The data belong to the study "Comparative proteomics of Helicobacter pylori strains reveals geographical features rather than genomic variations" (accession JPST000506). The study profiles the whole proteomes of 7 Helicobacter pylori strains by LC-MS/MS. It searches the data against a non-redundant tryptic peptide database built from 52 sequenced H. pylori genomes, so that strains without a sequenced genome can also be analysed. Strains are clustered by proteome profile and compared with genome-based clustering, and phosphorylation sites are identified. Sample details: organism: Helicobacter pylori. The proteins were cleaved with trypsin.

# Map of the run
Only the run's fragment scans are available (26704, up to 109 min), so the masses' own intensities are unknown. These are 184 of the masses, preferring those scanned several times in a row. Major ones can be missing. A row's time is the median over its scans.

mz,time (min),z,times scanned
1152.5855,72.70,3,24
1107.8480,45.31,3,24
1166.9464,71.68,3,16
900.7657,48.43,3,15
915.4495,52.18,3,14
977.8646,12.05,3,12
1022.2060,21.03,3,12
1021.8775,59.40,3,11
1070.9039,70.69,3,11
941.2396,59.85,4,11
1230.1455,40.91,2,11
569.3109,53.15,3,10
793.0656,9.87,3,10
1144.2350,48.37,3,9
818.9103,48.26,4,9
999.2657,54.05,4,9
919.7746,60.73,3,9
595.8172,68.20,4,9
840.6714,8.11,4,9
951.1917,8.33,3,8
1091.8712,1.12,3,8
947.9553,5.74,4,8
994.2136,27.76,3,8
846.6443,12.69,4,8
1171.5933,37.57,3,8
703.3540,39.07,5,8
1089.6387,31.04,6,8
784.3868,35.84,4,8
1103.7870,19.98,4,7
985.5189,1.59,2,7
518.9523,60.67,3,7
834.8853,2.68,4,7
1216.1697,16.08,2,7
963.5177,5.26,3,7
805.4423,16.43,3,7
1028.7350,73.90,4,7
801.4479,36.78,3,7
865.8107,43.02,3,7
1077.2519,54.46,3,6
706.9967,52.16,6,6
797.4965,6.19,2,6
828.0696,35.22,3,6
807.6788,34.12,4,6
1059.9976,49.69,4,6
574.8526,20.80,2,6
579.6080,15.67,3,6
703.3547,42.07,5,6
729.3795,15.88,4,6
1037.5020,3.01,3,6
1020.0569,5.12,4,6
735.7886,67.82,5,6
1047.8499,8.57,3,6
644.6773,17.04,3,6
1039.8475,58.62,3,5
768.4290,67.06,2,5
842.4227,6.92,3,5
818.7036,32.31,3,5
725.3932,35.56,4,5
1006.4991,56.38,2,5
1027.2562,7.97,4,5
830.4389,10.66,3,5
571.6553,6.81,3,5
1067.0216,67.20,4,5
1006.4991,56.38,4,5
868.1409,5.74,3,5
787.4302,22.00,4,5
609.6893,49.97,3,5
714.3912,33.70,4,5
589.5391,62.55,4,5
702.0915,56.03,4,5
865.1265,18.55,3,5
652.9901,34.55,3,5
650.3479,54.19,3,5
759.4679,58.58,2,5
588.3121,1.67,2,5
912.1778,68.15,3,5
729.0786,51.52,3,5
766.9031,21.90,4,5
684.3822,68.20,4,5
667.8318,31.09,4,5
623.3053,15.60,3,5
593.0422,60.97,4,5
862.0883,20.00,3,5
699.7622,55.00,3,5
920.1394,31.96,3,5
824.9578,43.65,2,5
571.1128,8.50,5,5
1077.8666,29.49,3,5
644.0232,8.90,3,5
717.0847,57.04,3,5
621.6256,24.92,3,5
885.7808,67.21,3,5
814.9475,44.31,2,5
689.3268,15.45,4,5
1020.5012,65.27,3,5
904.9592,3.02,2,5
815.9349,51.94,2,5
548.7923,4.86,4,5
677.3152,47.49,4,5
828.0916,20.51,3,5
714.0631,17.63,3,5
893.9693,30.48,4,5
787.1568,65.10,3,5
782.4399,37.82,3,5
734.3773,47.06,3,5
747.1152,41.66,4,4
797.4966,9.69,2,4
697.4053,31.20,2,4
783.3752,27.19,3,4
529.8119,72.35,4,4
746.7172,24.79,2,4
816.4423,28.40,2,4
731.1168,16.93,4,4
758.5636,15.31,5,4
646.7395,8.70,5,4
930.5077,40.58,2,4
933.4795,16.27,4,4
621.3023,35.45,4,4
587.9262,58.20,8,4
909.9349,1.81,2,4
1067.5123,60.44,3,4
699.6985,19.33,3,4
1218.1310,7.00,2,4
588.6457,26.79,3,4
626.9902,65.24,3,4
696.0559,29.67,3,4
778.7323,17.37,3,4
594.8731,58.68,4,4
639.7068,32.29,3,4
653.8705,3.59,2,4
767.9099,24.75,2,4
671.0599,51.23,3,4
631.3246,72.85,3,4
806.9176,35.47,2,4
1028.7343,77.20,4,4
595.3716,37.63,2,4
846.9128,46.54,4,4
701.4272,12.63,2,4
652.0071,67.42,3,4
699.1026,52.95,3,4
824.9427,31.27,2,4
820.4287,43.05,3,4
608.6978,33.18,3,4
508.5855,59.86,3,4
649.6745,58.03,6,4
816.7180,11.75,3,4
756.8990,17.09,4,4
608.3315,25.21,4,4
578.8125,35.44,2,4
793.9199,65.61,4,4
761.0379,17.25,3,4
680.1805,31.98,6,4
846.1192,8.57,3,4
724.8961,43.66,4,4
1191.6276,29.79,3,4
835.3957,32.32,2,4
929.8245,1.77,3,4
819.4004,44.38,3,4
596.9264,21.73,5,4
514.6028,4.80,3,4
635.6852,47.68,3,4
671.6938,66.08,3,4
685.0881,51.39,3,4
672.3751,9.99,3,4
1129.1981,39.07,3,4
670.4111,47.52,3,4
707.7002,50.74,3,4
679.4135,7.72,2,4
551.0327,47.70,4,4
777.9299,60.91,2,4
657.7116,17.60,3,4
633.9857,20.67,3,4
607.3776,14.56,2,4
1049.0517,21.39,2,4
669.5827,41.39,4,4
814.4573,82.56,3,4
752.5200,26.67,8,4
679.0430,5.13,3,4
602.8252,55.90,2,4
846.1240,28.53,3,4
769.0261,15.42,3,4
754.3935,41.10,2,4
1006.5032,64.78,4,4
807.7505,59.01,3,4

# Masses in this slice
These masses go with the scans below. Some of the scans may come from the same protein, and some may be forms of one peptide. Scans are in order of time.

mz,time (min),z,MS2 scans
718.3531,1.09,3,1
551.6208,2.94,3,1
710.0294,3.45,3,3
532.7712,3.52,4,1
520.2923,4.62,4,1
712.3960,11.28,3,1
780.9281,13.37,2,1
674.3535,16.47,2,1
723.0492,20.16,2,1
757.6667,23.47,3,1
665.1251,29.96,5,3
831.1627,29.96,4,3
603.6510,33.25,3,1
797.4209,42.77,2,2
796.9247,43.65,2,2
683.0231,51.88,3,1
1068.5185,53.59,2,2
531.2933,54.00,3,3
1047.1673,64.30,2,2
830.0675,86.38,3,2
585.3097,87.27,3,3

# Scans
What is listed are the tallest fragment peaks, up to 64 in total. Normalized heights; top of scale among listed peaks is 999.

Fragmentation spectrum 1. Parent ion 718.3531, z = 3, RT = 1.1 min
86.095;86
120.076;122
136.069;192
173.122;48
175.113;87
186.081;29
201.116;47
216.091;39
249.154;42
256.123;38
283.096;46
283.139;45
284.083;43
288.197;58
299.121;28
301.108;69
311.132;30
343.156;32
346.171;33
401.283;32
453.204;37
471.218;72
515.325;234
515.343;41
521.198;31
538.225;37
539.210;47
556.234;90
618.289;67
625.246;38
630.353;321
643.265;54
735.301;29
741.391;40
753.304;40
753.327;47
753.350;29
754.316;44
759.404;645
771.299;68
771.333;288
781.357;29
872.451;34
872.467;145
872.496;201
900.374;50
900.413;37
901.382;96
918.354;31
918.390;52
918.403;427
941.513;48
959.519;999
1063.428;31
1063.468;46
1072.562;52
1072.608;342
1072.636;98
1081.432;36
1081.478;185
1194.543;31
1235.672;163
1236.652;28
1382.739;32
Peak annotations: immonium L/I 86.095, b3-NH3 284.083, y3 401.283, y4 515.325, b6-H2O 538.225, b6-NH3 539.210, b6 556.234, internal PGTSQF 618.289, b7-H2O 625.246, y5 630.353, b7 643.265, y6-H2O 741.391, b8-H2O 753.327, y6 759.404, b8 771.333, y7 872.496, b9-H2O 900.374, b9-NH3 901.382, b9 918.390, y8-H2O 941.513, y8 959.519, b10-H2O 1063.468, y9 1072.608, b10 1081.478, b11 1194.543, y10 1235.672, y11 1382.739
Hits:
1. QGDPGTSQFYLSLEDNLLR, confident, 99%
From: Protein translocase subunit SecA (secA, O25475)

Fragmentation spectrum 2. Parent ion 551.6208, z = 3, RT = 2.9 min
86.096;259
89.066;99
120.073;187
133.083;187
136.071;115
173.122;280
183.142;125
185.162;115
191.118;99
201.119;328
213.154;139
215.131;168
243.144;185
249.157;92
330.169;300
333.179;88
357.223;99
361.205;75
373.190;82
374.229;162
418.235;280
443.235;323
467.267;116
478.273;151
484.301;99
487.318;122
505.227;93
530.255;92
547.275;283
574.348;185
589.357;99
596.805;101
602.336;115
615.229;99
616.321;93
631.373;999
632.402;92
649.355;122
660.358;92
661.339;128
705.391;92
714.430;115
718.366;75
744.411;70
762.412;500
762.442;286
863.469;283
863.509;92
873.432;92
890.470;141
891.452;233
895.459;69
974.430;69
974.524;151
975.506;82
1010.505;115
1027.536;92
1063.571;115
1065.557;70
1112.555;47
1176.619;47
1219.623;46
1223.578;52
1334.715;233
Peak annotations: immonium L/I 86.096, b2 201.119, b3 330.169, y7-NH3²⁺ 373.190, y4 487.318, y5 574.348, y11-H2O²⁺ 596.805, y6 631.373, b6 661.339, y13-NH3²⁺ 718.366, y7-H2O 744.411, y7 762.412, y8 863.469, b8-H2O 873.432, b8 891.452
Hits:
1. SLELFAETMGSLNLK, fairly confident, 90%
From: Zinc protease PqqE (pqqE, O25656)

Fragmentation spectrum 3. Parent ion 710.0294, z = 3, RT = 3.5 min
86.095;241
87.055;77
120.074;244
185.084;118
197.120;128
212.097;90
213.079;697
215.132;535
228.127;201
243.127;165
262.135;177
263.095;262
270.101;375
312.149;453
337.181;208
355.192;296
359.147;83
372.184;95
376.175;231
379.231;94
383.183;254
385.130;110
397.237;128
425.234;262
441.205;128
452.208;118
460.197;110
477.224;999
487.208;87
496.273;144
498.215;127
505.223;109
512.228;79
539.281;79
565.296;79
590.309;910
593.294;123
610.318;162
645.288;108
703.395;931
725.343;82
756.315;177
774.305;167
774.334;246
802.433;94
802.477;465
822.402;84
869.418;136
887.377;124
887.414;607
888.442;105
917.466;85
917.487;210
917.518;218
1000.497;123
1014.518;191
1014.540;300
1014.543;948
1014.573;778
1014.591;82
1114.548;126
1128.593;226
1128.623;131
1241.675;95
Peak annotations: immonium L/I 86.095, immonium N 87.055, y2 262.135, y4-NH3 460.197, y4 477.224, internal PN(+0.98)GIL 496.273, b4 505.223, y5 590.309, internal PN(+0.98)GILN 610.318, y6 703.395, b7-H2O 756.315, b7 774.334, y7 802.477, b8-H2O 869.418, b8 887.414, y8 917.487, b9 1000.497, y9 1014.543, b10 1114.548, y10 1128.593, y11 1241.675
Hits:
1. ELFDPN(+0.98)GILNPDVIITNDK, leaning, 65%
2. ELFDPN(+0.98)GLLNPDVIITNDK, doubtful, 30%
The sequence fits with Ile and with Leu.
From: D-lactate dehydrogenase (cytochrome) (F7218_04045, A0A7K1P0Q3)

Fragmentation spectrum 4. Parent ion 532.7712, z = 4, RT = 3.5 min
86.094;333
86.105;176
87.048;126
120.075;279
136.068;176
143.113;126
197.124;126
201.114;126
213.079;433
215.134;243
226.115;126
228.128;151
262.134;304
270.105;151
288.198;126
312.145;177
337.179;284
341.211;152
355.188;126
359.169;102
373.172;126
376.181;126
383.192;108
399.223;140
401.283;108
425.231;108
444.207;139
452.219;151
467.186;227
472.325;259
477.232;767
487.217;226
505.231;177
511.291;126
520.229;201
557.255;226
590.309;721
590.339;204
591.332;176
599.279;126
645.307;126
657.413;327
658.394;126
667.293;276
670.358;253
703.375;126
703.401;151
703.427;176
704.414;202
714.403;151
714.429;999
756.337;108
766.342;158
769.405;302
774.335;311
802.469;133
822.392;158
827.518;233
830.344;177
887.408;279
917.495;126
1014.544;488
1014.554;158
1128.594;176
Peak annotations: y3 376.181, internal PN(+0.98)GI 383.192, internal N(+0.98)GIL 399.223, internal ITND 444.207, y4 477.232, b4-H2O 487.217, b4 505.231, y6 703.401, b7 774.335, y7 802.469, b8 887.408, y8 917.495, y9 1014.544, y10 1128.594
Hits:
1. ELFDPN(+0.98)GILNPDVIITNDK, leaning, 65%
2. ELFDPN(+0.98)GLLNPDVIITNDK, doubtful, 30%
The sequence fits with Ile and with Leu.
From: D-lactate dehydrogenase (cytochrome) (F7218_04045, A0A7K1P0Q3)

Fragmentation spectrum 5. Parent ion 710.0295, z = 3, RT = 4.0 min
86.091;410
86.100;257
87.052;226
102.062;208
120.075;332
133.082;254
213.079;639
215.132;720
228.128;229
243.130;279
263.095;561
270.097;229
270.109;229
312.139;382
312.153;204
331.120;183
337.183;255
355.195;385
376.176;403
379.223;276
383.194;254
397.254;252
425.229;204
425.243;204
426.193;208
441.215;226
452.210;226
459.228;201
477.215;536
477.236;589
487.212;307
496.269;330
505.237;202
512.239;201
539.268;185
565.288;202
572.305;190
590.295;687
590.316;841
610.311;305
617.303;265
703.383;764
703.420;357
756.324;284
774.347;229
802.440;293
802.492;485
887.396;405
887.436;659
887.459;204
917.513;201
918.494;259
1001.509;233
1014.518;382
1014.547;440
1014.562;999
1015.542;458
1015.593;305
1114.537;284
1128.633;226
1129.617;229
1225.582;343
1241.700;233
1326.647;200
Peak annotations: b2 243.130, y3 376.176, y4-H2O 459.228, y4 477.236, b4-H2O 487.212, b4 505.237, y5-H2O 572.305, y5 590.316, b7-H2O 756.324, y9 1014.547, y9+i 1015.542, b10 1114.537, b12 1326.647
Hits:
1. ELFDPN(+0.98)GILNPDVIITNDK, tentative, 50%
2. ELFDPNGILN(+0.98)PDVIITNDK, doubtful, 25%
3. ELFDPNGLLN(+0.98)PDVIITNDK, doubtful, 10%
From: D-lactate dehydrogenase (cytochrome) (F7218_04045, A0A7K1P0Q3)

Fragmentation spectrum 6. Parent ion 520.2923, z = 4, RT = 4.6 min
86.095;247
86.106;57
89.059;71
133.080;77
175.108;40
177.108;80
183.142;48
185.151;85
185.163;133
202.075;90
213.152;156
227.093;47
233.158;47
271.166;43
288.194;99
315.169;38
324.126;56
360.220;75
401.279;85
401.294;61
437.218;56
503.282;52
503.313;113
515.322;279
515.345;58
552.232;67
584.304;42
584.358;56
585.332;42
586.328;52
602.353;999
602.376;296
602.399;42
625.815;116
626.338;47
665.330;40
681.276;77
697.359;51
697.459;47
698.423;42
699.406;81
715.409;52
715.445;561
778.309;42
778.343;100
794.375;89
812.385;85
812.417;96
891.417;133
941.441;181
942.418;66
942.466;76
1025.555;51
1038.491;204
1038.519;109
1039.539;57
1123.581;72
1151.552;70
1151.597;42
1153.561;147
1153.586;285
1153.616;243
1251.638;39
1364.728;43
Peak annotations: immonium L/I 86.095, a2 185.163, y3 401.294, y4 515.322, y5-H2O 584.358, y10²⁺ 585.332, y5 602.353, b11²⁺ 625.815, y6-NH3 698.423, y6 715.445, b10 1153.586
Hits:
1. IVFLGEHLDEPIISNLIR, fairly confident, 90%
From: Methionine import ATP-binding protein MetN (metN, Q9ZJ34)

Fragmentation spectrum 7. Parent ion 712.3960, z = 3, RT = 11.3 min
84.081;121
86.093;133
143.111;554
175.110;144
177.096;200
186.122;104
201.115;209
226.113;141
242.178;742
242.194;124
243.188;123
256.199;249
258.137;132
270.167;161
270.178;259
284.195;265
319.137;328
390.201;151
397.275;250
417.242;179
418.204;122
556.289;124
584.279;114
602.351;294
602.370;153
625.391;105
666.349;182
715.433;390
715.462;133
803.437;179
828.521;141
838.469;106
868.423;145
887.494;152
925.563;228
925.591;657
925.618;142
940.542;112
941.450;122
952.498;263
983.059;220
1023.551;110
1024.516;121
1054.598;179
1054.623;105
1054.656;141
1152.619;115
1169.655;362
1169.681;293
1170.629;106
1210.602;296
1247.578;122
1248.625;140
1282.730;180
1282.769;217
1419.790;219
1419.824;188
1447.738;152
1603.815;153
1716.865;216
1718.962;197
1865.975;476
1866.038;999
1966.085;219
Peak annotations: b2 270.178, b3 417.242, y5 602.370, y6 715.433, y14²⁺ 803.437, y7 828.521, y8 925.591, y17²⁺ 983.059, y9 1054.623, y10-NH3 1152.619, y10 1169.655, b10 1210.602, y11 1282.730, y12 1419.790, b15-H2O 1716.865, y15 1718.962, y16 1866.038
Hits:
1. (+57.02)-IVFLGEHLDEPIISNLIR, fairly confident, 85%
From: Methionine import ATP-binding protein MetN (metN, Q9ZJ34)

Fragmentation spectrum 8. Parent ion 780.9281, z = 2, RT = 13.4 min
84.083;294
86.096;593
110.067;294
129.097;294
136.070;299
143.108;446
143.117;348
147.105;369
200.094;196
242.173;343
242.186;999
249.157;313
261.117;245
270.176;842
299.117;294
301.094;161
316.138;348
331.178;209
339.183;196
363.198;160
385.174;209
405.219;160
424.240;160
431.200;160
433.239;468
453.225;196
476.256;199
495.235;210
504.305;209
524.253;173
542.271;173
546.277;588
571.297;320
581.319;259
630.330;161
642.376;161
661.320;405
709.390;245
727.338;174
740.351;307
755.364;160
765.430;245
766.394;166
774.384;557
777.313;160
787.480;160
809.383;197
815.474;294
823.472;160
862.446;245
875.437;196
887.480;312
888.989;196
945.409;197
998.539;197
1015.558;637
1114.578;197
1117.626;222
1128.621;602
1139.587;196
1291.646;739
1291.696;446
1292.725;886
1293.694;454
Peak annotations: immonium L/I 86.096, a1 143.117, a2 242.186, b2 270.176, b3 433.239, y4 546.277, y6 774.384, b6 787.480, y7 887.480, b8-NH3 998.539, y9 1128.621, y10 1291.696
Hits:
1. (+57.02)-IVYLQILDNAWR, doubtful, 35%
From: Protein translocase subunit SecA (secA, O25475), if the peptide is right

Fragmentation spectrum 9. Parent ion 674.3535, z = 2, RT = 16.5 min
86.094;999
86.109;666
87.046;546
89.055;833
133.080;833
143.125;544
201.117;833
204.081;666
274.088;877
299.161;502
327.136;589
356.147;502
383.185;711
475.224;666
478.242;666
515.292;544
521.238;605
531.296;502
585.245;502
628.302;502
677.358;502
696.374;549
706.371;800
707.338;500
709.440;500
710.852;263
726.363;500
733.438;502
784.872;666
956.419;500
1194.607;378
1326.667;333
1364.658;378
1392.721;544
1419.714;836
Peak annotations: none made
Hits: none found

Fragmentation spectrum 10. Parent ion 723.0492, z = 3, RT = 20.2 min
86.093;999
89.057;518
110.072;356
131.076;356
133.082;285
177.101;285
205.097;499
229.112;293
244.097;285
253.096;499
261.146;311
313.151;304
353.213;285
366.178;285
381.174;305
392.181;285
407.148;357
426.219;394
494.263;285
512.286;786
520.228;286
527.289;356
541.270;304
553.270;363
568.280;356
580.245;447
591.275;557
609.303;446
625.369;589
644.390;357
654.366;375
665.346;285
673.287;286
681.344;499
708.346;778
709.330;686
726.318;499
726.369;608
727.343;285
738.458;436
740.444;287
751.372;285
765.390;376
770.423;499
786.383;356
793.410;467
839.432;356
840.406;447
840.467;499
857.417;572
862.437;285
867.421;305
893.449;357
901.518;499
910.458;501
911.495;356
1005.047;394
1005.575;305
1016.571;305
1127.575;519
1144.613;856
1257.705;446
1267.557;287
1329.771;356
Peak annotations: immonium H 110.072, internal DGA 244.097, b3 313.151, internal LHD 366.178, y4 512.286, b5 541.270, y5 625.369, b8-H2O 708.346, y6 738.458, b9 839.432, y7 901.518, b10 910.458, y19²⁺ 1005.047, y9-NH3 1127.575, y9 1144.613, y10 1257.705
Hits:
1. (+57.02)-TPGLDGAGIALENYLLHDKI, fairly confident, 85%
From: Glucokinase (glk, A0A1Q2QKB4)

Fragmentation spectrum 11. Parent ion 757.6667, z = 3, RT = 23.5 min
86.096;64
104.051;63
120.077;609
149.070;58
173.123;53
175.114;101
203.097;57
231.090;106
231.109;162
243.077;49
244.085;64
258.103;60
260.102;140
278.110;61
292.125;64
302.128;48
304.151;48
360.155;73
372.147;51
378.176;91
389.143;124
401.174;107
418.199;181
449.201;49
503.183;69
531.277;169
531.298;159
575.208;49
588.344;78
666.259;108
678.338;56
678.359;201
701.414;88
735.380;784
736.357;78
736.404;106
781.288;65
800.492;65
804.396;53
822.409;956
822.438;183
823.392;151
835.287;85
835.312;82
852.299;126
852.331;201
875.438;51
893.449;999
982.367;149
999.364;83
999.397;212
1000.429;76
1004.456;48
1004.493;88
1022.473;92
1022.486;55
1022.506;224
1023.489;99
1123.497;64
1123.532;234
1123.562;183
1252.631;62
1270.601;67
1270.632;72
Peak annotations: immonium L/I 86.096, immonium M 104.051, y3-NH3 401.174, y3 418.199, y4 531.298, y5 678.359, y6 735.380, y7-H2O 804.396, y7 822.409, y8-H2O 875.438, y8 893.449, y9-H2O 1004.493, y9 1022.486, y9+i 1023.489
Hits:
1. M(+15.99)QESYDAFFIEASGFLNER selected as M+1, tentative, 45%
2. M(+15.99)Q(+0.98)ESYDAFFIEASGFLNER, tentative, 40%
The extra dalton could be deamidation or an isotope peak.
From: D-lactate dehydrogenase (cytochrome) (F7218_04045, A0A7K1P0Q3)

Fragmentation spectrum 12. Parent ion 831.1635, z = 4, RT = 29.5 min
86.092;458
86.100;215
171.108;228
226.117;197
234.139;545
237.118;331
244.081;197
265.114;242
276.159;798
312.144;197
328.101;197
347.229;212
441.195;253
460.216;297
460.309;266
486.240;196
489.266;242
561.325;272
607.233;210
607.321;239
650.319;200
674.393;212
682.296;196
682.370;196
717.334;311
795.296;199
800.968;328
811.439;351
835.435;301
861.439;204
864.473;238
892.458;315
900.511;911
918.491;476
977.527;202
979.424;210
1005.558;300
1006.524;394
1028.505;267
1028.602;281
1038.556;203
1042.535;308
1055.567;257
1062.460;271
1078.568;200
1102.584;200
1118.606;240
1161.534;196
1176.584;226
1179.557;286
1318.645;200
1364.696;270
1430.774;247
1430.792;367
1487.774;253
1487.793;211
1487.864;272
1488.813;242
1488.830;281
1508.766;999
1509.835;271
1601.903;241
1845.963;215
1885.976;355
Peak annotations: y4 489.266, y15²⁺ 811.439, y9 918.491, y10 1055.567, y14 1508.766, y17 1885.976
Hits:
1. STC(+57.02)NFLESLGVEVTYLPINEHGSITADQVK, tentative, 60%
From: Cysteine desulfurase IscS (iscS, Q9ZML2), if the peptide is right

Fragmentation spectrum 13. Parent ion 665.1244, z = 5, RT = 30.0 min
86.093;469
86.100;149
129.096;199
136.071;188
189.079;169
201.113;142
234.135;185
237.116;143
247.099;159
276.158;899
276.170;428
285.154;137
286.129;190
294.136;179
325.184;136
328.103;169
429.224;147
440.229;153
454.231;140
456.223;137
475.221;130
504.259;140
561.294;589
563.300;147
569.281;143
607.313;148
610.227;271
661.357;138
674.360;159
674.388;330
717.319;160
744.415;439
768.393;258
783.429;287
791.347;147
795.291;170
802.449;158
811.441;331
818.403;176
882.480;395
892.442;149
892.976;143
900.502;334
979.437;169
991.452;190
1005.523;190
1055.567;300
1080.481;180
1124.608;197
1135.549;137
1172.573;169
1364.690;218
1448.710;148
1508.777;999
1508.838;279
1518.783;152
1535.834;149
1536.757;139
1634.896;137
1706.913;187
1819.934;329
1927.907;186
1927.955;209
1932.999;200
Peak annotations: immonium L/I 86.100, b5 610.227, y6 661.357, y15-H2O²⁺ 802.449, y15²⁺ 811.441, y16²⁺ 892.976, y9-H2O 900.502, y10 1055.567, y14 1508.777
Hits:
1. STC(+57.02)NFLESLGVEVTYLPINEHGSITADQVK, tentative, 60%
From: Cysteine desulfurase IscS (iscS, Q9ZML2), if the peptide is right

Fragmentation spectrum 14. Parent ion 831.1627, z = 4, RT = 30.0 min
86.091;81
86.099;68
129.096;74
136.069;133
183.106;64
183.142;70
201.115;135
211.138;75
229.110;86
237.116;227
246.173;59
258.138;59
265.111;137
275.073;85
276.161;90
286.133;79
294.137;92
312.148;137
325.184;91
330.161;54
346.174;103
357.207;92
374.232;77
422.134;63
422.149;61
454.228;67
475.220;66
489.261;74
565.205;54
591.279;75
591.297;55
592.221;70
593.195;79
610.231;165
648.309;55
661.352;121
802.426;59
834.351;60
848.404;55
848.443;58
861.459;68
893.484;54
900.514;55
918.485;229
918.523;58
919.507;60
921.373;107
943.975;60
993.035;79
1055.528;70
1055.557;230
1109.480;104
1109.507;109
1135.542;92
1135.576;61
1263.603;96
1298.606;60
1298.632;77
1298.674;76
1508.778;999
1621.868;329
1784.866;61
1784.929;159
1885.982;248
Peak annotations: immonium L/I 86.099, y3-NH3 357.207, internal C(+57.02)NF 422.149, internal PINE 454.228, y4 489.261, b5-H2O 592.221, b5-NH3 593.195, b5 610.231, internal PINEHG 648.309, y6 661.352, y15-H2O²⁺ 802.426, b7-H2O 834.351, y8 861.459, y9 918.485, b8-H2O 921.373, y18²⁺ 993.035, y10 1055.557, b10 1109.480, y21²⁺ 1135.576, y12 1298.632, y14 1508.778, y15 1621.868, y16 1784.929, y17 1885.982
Hits:
1. STC(+57.02)NFLESLGVEVTYLPINEHGSITADQVK, fairly confident, 90%
From: Cysteine desulfurase IscS (iscS, Q9ZML2)

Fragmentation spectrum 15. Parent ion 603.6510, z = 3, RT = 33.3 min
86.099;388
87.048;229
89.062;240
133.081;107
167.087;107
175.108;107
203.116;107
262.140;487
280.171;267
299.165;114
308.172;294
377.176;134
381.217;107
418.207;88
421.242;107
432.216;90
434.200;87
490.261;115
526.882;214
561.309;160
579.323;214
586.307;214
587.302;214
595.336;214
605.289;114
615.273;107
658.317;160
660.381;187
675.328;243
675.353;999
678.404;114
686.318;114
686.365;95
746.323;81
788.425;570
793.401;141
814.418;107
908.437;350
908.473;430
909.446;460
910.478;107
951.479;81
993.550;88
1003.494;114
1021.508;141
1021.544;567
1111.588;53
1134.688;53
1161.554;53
Peak annotations: immonium L/I 86.099, y2 262.140, b5 561.309, b6 675.353, y8 1021.544
Hits:
1. YVLQGNLEPTRLYDK, fairly confident, 85%
From: Uroporphyrinogen decarboxylase (hemE, O25325)

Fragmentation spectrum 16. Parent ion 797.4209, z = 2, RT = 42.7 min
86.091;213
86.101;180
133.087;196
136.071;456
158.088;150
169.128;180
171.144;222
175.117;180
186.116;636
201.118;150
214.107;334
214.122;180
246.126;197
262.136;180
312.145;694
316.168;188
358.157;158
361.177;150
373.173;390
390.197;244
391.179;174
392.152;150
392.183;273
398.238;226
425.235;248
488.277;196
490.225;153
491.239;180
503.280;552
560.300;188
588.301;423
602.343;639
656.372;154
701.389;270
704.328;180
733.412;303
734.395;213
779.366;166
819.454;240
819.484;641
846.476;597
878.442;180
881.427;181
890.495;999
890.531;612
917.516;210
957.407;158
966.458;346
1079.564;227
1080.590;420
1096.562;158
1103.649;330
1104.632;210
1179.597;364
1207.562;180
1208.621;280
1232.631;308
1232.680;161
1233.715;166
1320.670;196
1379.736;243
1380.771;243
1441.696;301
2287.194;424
Peak annotations: y1 175.117, y4 488.277, b6 704.328, y7 819.484, y8 890.495, y11 1232.680, y12 1379.736
Hits:
1. DVFENVAFALEIAR, leaning, 65%
2. NVFENVAFALEIAR selected as M+1, doubtful, 25%
The evidence is split between these peptides.
From: Methionine import ATP-binding protein MetN (metN, Q9ZJ34) (or a close relative), if the peptide is right

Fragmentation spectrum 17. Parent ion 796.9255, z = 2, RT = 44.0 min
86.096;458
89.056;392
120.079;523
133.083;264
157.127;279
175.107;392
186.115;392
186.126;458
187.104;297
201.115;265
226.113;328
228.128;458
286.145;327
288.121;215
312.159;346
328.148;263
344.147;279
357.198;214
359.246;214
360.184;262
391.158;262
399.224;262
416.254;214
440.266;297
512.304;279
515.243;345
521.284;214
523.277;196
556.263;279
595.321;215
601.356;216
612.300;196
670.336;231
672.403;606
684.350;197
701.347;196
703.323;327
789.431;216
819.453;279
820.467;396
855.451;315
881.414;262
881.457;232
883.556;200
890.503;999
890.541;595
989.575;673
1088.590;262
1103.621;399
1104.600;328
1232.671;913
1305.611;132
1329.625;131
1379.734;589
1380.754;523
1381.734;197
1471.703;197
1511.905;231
Peak annotations: immonium L/I 86.096, immonium F 120.079, a2 186.126, y3 359.246, y5 601.356, y6 672.403, y8 890.503, y9 989.575, y10 1103.621, y11 1232.671, y12 1379.734
Hits:
1. NVFENVAFALEIAR, confident, 99%
From: Methionine import ATP-binding protein MetN (metN, Q9ZJ34)

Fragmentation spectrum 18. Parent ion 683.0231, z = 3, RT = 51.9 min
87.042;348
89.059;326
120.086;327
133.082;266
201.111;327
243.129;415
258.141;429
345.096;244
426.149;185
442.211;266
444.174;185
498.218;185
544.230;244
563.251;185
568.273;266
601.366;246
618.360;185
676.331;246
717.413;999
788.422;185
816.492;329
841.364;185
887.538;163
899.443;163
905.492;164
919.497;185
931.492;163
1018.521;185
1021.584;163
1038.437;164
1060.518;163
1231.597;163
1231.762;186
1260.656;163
Peak annotations: y2-NH3 258.141, internal VNDD 444.174, b5-H2O 544.230, y6 717.413, b7 788.422, y7 816.492, y8 931.492, b11 1231.597
Hits:
1. GDFLELLVNDDVVETIQK, tentative, 60%
From: UDP-N-acetylmuramate--L-alanine ligase (murC, A0A7K1P246), if the peptide is right

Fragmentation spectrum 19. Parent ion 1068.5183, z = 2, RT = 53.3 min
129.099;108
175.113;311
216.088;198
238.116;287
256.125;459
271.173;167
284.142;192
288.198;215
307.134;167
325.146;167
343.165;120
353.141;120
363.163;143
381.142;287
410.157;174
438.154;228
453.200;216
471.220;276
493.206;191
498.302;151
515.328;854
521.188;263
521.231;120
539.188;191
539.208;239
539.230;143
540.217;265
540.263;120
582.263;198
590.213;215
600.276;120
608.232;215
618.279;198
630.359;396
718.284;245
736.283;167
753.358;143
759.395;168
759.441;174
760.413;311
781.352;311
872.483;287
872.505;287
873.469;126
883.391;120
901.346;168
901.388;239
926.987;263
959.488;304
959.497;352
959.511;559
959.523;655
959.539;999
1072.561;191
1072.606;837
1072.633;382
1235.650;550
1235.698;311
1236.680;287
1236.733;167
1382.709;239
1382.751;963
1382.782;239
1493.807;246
Compared with scan 1, the neutral mass is about 17.02 Da lighter. Shared peaks include scan 1's y4, y5, y6, y7, y8, y9, y10 and y11. Moved by the same mass: scan 1's b6 to 539.208.
Peak annotations: y2-NH3 271.173, y2 288.198, internal SQF 363.163, b4 381.142, b5 438.154, internal PGTSQ 471.220, y4-NH3 498.302, y4 515.328, b6 539.208, b7-H2O 608.232, y5 630.359, b8-H2O 736.283, y6 759.395, y7 872.483, y16²⁺ 926.987, y8 959.511, y9 1072.606, y10 1235.650, y11 1382.751
Hits:
1. (-17.03)-QGDPGTSQFYLSLEDNLLR, confident, 99%
From: Protein translocase subunit SecA (secA, O25475)

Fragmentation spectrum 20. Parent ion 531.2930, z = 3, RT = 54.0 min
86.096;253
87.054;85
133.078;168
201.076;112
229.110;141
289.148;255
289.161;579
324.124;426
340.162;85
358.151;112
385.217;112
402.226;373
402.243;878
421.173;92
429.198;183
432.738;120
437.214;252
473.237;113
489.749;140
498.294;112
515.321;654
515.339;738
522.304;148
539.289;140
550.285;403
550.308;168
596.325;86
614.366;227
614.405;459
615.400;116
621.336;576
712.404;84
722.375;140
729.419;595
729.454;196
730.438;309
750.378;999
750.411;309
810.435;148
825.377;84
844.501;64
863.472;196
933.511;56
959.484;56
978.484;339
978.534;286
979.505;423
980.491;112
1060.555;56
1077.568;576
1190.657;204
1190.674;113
Peak annotations: none made
Hits: no reliable match

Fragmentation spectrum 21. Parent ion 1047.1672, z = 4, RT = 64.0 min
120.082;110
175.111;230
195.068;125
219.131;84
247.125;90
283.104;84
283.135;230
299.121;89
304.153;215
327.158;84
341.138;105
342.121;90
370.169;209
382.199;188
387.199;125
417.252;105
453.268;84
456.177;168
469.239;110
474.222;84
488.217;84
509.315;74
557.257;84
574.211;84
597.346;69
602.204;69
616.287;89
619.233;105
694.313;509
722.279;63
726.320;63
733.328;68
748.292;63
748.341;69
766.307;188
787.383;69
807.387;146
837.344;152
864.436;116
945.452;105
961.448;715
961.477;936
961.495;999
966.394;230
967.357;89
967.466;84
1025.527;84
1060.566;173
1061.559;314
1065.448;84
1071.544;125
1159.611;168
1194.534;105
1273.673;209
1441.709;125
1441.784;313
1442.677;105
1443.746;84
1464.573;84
Peak annotations: none made
Hits: unassigned

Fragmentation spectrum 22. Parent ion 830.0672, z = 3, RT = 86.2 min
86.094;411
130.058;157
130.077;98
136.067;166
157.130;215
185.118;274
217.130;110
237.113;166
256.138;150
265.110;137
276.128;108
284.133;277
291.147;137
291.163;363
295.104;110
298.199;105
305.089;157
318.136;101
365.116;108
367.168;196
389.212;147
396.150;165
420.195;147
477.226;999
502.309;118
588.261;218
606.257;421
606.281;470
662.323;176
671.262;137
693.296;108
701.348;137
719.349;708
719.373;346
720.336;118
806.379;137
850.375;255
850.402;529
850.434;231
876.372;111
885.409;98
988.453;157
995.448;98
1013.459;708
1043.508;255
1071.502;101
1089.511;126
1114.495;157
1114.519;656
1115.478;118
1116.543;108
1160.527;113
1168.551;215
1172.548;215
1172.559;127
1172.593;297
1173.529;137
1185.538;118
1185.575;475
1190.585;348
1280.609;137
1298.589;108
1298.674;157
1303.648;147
Peak annotations: immonium L/I 86.094, a2 157.130, y3 291.163, internal C(+57.02)GS 305.089, y5 477.226, b5 502.309, y6-H2O 588.261, y6 606.281, b6 662.323, b7-H2O 701.348, b7 719.349, b8 806.379, y8 850.402, y16²⁺ 885.409, y9-H2O 995.448, y9 1013.459, b10-H2O 1071.502, b10 1089.511, y10 1114.519, b11-H2O 1172.559, y11 1185.538, b11 1190.585, y12-H2O 1280.609, b12 1303.648
Hits:
1. ALIGFC(+57.02)GSPWTLATYMIEGEGSK, confident, 99%
From: Uroporphyrinogen decarboxylase (hemE, O25325)

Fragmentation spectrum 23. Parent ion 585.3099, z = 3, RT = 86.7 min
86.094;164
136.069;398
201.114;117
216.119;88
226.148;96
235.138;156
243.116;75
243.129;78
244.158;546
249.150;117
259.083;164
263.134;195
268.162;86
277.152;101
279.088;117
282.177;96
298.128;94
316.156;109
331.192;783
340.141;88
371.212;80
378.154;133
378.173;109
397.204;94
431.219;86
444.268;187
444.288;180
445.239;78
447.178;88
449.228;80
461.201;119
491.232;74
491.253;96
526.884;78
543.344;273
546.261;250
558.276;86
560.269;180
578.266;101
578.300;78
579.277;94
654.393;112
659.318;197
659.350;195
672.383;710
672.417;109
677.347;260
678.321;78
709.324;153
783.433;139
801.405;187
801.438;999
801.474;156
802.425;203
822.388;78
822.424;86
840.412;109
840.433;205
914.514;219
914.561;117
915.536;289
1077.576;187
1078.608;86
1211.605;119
Peak annotations: immonium L/I 86.094, internal YI 277.152, y3 331.192, b3 378.173, y4 444.288, b4 491.253, y5 543.344, b5-H2O 560.269, y6-H2O 654.393, b6-H2O 659.350, y6 672.383, b6 677.347, y7-H2O 783.433, y7 801.438, b7-H2O 822.388, b7 840.412, y8 914.514, y9 1077.576, b10 1211.605
Hits:
1. VYDLSVYIEEVLSPK, confident, 99%
From: D-lactate dehydrogenase (cytochrome) (F7218_04045, A0A7K1P0Q3)

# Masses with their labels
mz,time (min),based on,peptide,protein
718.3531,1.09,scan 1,QGDPGTSQFYLSLEDNLLR,secA
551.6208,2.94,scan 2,SLELFAETMGSLNLK,pqqE
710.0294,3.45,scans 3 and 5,ELFDPN(+0.98)GILNPDVIITNDK (I or L uncertain),D-lactate dehydrogenase (cytochrome) (A0A7K1P0Q3)
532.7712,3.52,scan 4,ELFDPN(+0.98)GILNPDVIITNDK (I or L uncertain),D-lactate dehydrogenase (cytochrome) (A0A7K1P0Q3)
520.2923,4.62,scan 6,IVFLGEHLDEPIISNLIR,metN
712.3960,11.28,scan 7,(+57.02)-IVFLGEHLDEPIISNLIR,metN
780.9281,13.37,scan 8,(+57.02)-IVYLQILDNAWR (only a guess),"secA, if the peptide is right"
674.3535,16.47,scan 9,no label,-
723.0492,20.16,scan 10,(+57.02)-TPGLDGAGIALENYLLHDKI,glk
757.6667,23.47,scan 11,M(+15.99)QESYDAFFIEASGFLNER selected as M+1 (uncertain),D-lactate dehydrogenase (cytochrome) (A0A7K1P0Q3)
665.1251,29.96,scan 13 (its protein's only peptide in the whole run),STC(+57.02)NFLESLGVEVTYLPINEHGSITADQVK (uncertain),"iscS, if the peptide is right (rests on one peptide)"
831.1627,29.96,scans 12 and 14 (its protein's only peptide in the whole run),STC(+57.02)NFLESLGVEVTYLPINEHGSITADQVK,iscS (rests on one peptide)
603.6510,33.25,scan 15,YVLQGNLEPTRLYDK,hemE
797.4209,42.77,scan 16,DVFENVAFALEIAR (uncertain),"metN (or a close relative), if the peptide is right"
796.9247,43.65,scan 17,NVFENVAFALEIAR,metN
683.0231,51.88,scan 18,GDFLELLVNDDVVETIQK (uncertain),"murC, if the peptide is right"
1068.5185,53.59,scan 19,(-17.03)-QGDPGTSQFYLSLEDNLLR,secA
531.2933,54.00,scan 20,no label,-
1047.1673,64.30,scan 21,no label,-
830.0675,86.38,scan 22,ALIGFC(+57.02)GSPWTLATYMIEGEGSK,hemE
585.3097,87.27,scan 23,VYDLSVYIEEVLSPK,D-lactate dehydrogenase (cytochrome) (A0A7K1P0Q3)

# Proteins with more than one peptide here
- Scans 3, 4, 5, 11 and 23: 3 peptides of D-lactate dehydrogenase (cytochrome) (F7218_04045, A0A7K1P0Q3). These scans cover residues 1-19, 508-526 and 820-834 of its 946 residues.
- Scans 6, 7 and 17: 2 peptides of Methionine import ATP-binding protein MetN (metN, Q9ZJ34). These scans cover residues 96-109 and 256-273 of its 327 residues. Scan 16 may belong here too.
- Scans 15 and 22: 2 peptides of Uroporphyrinogen decarboxylase (hemE, O25325). These scans cover residues 133-155 and 276-290 of its 339 residues.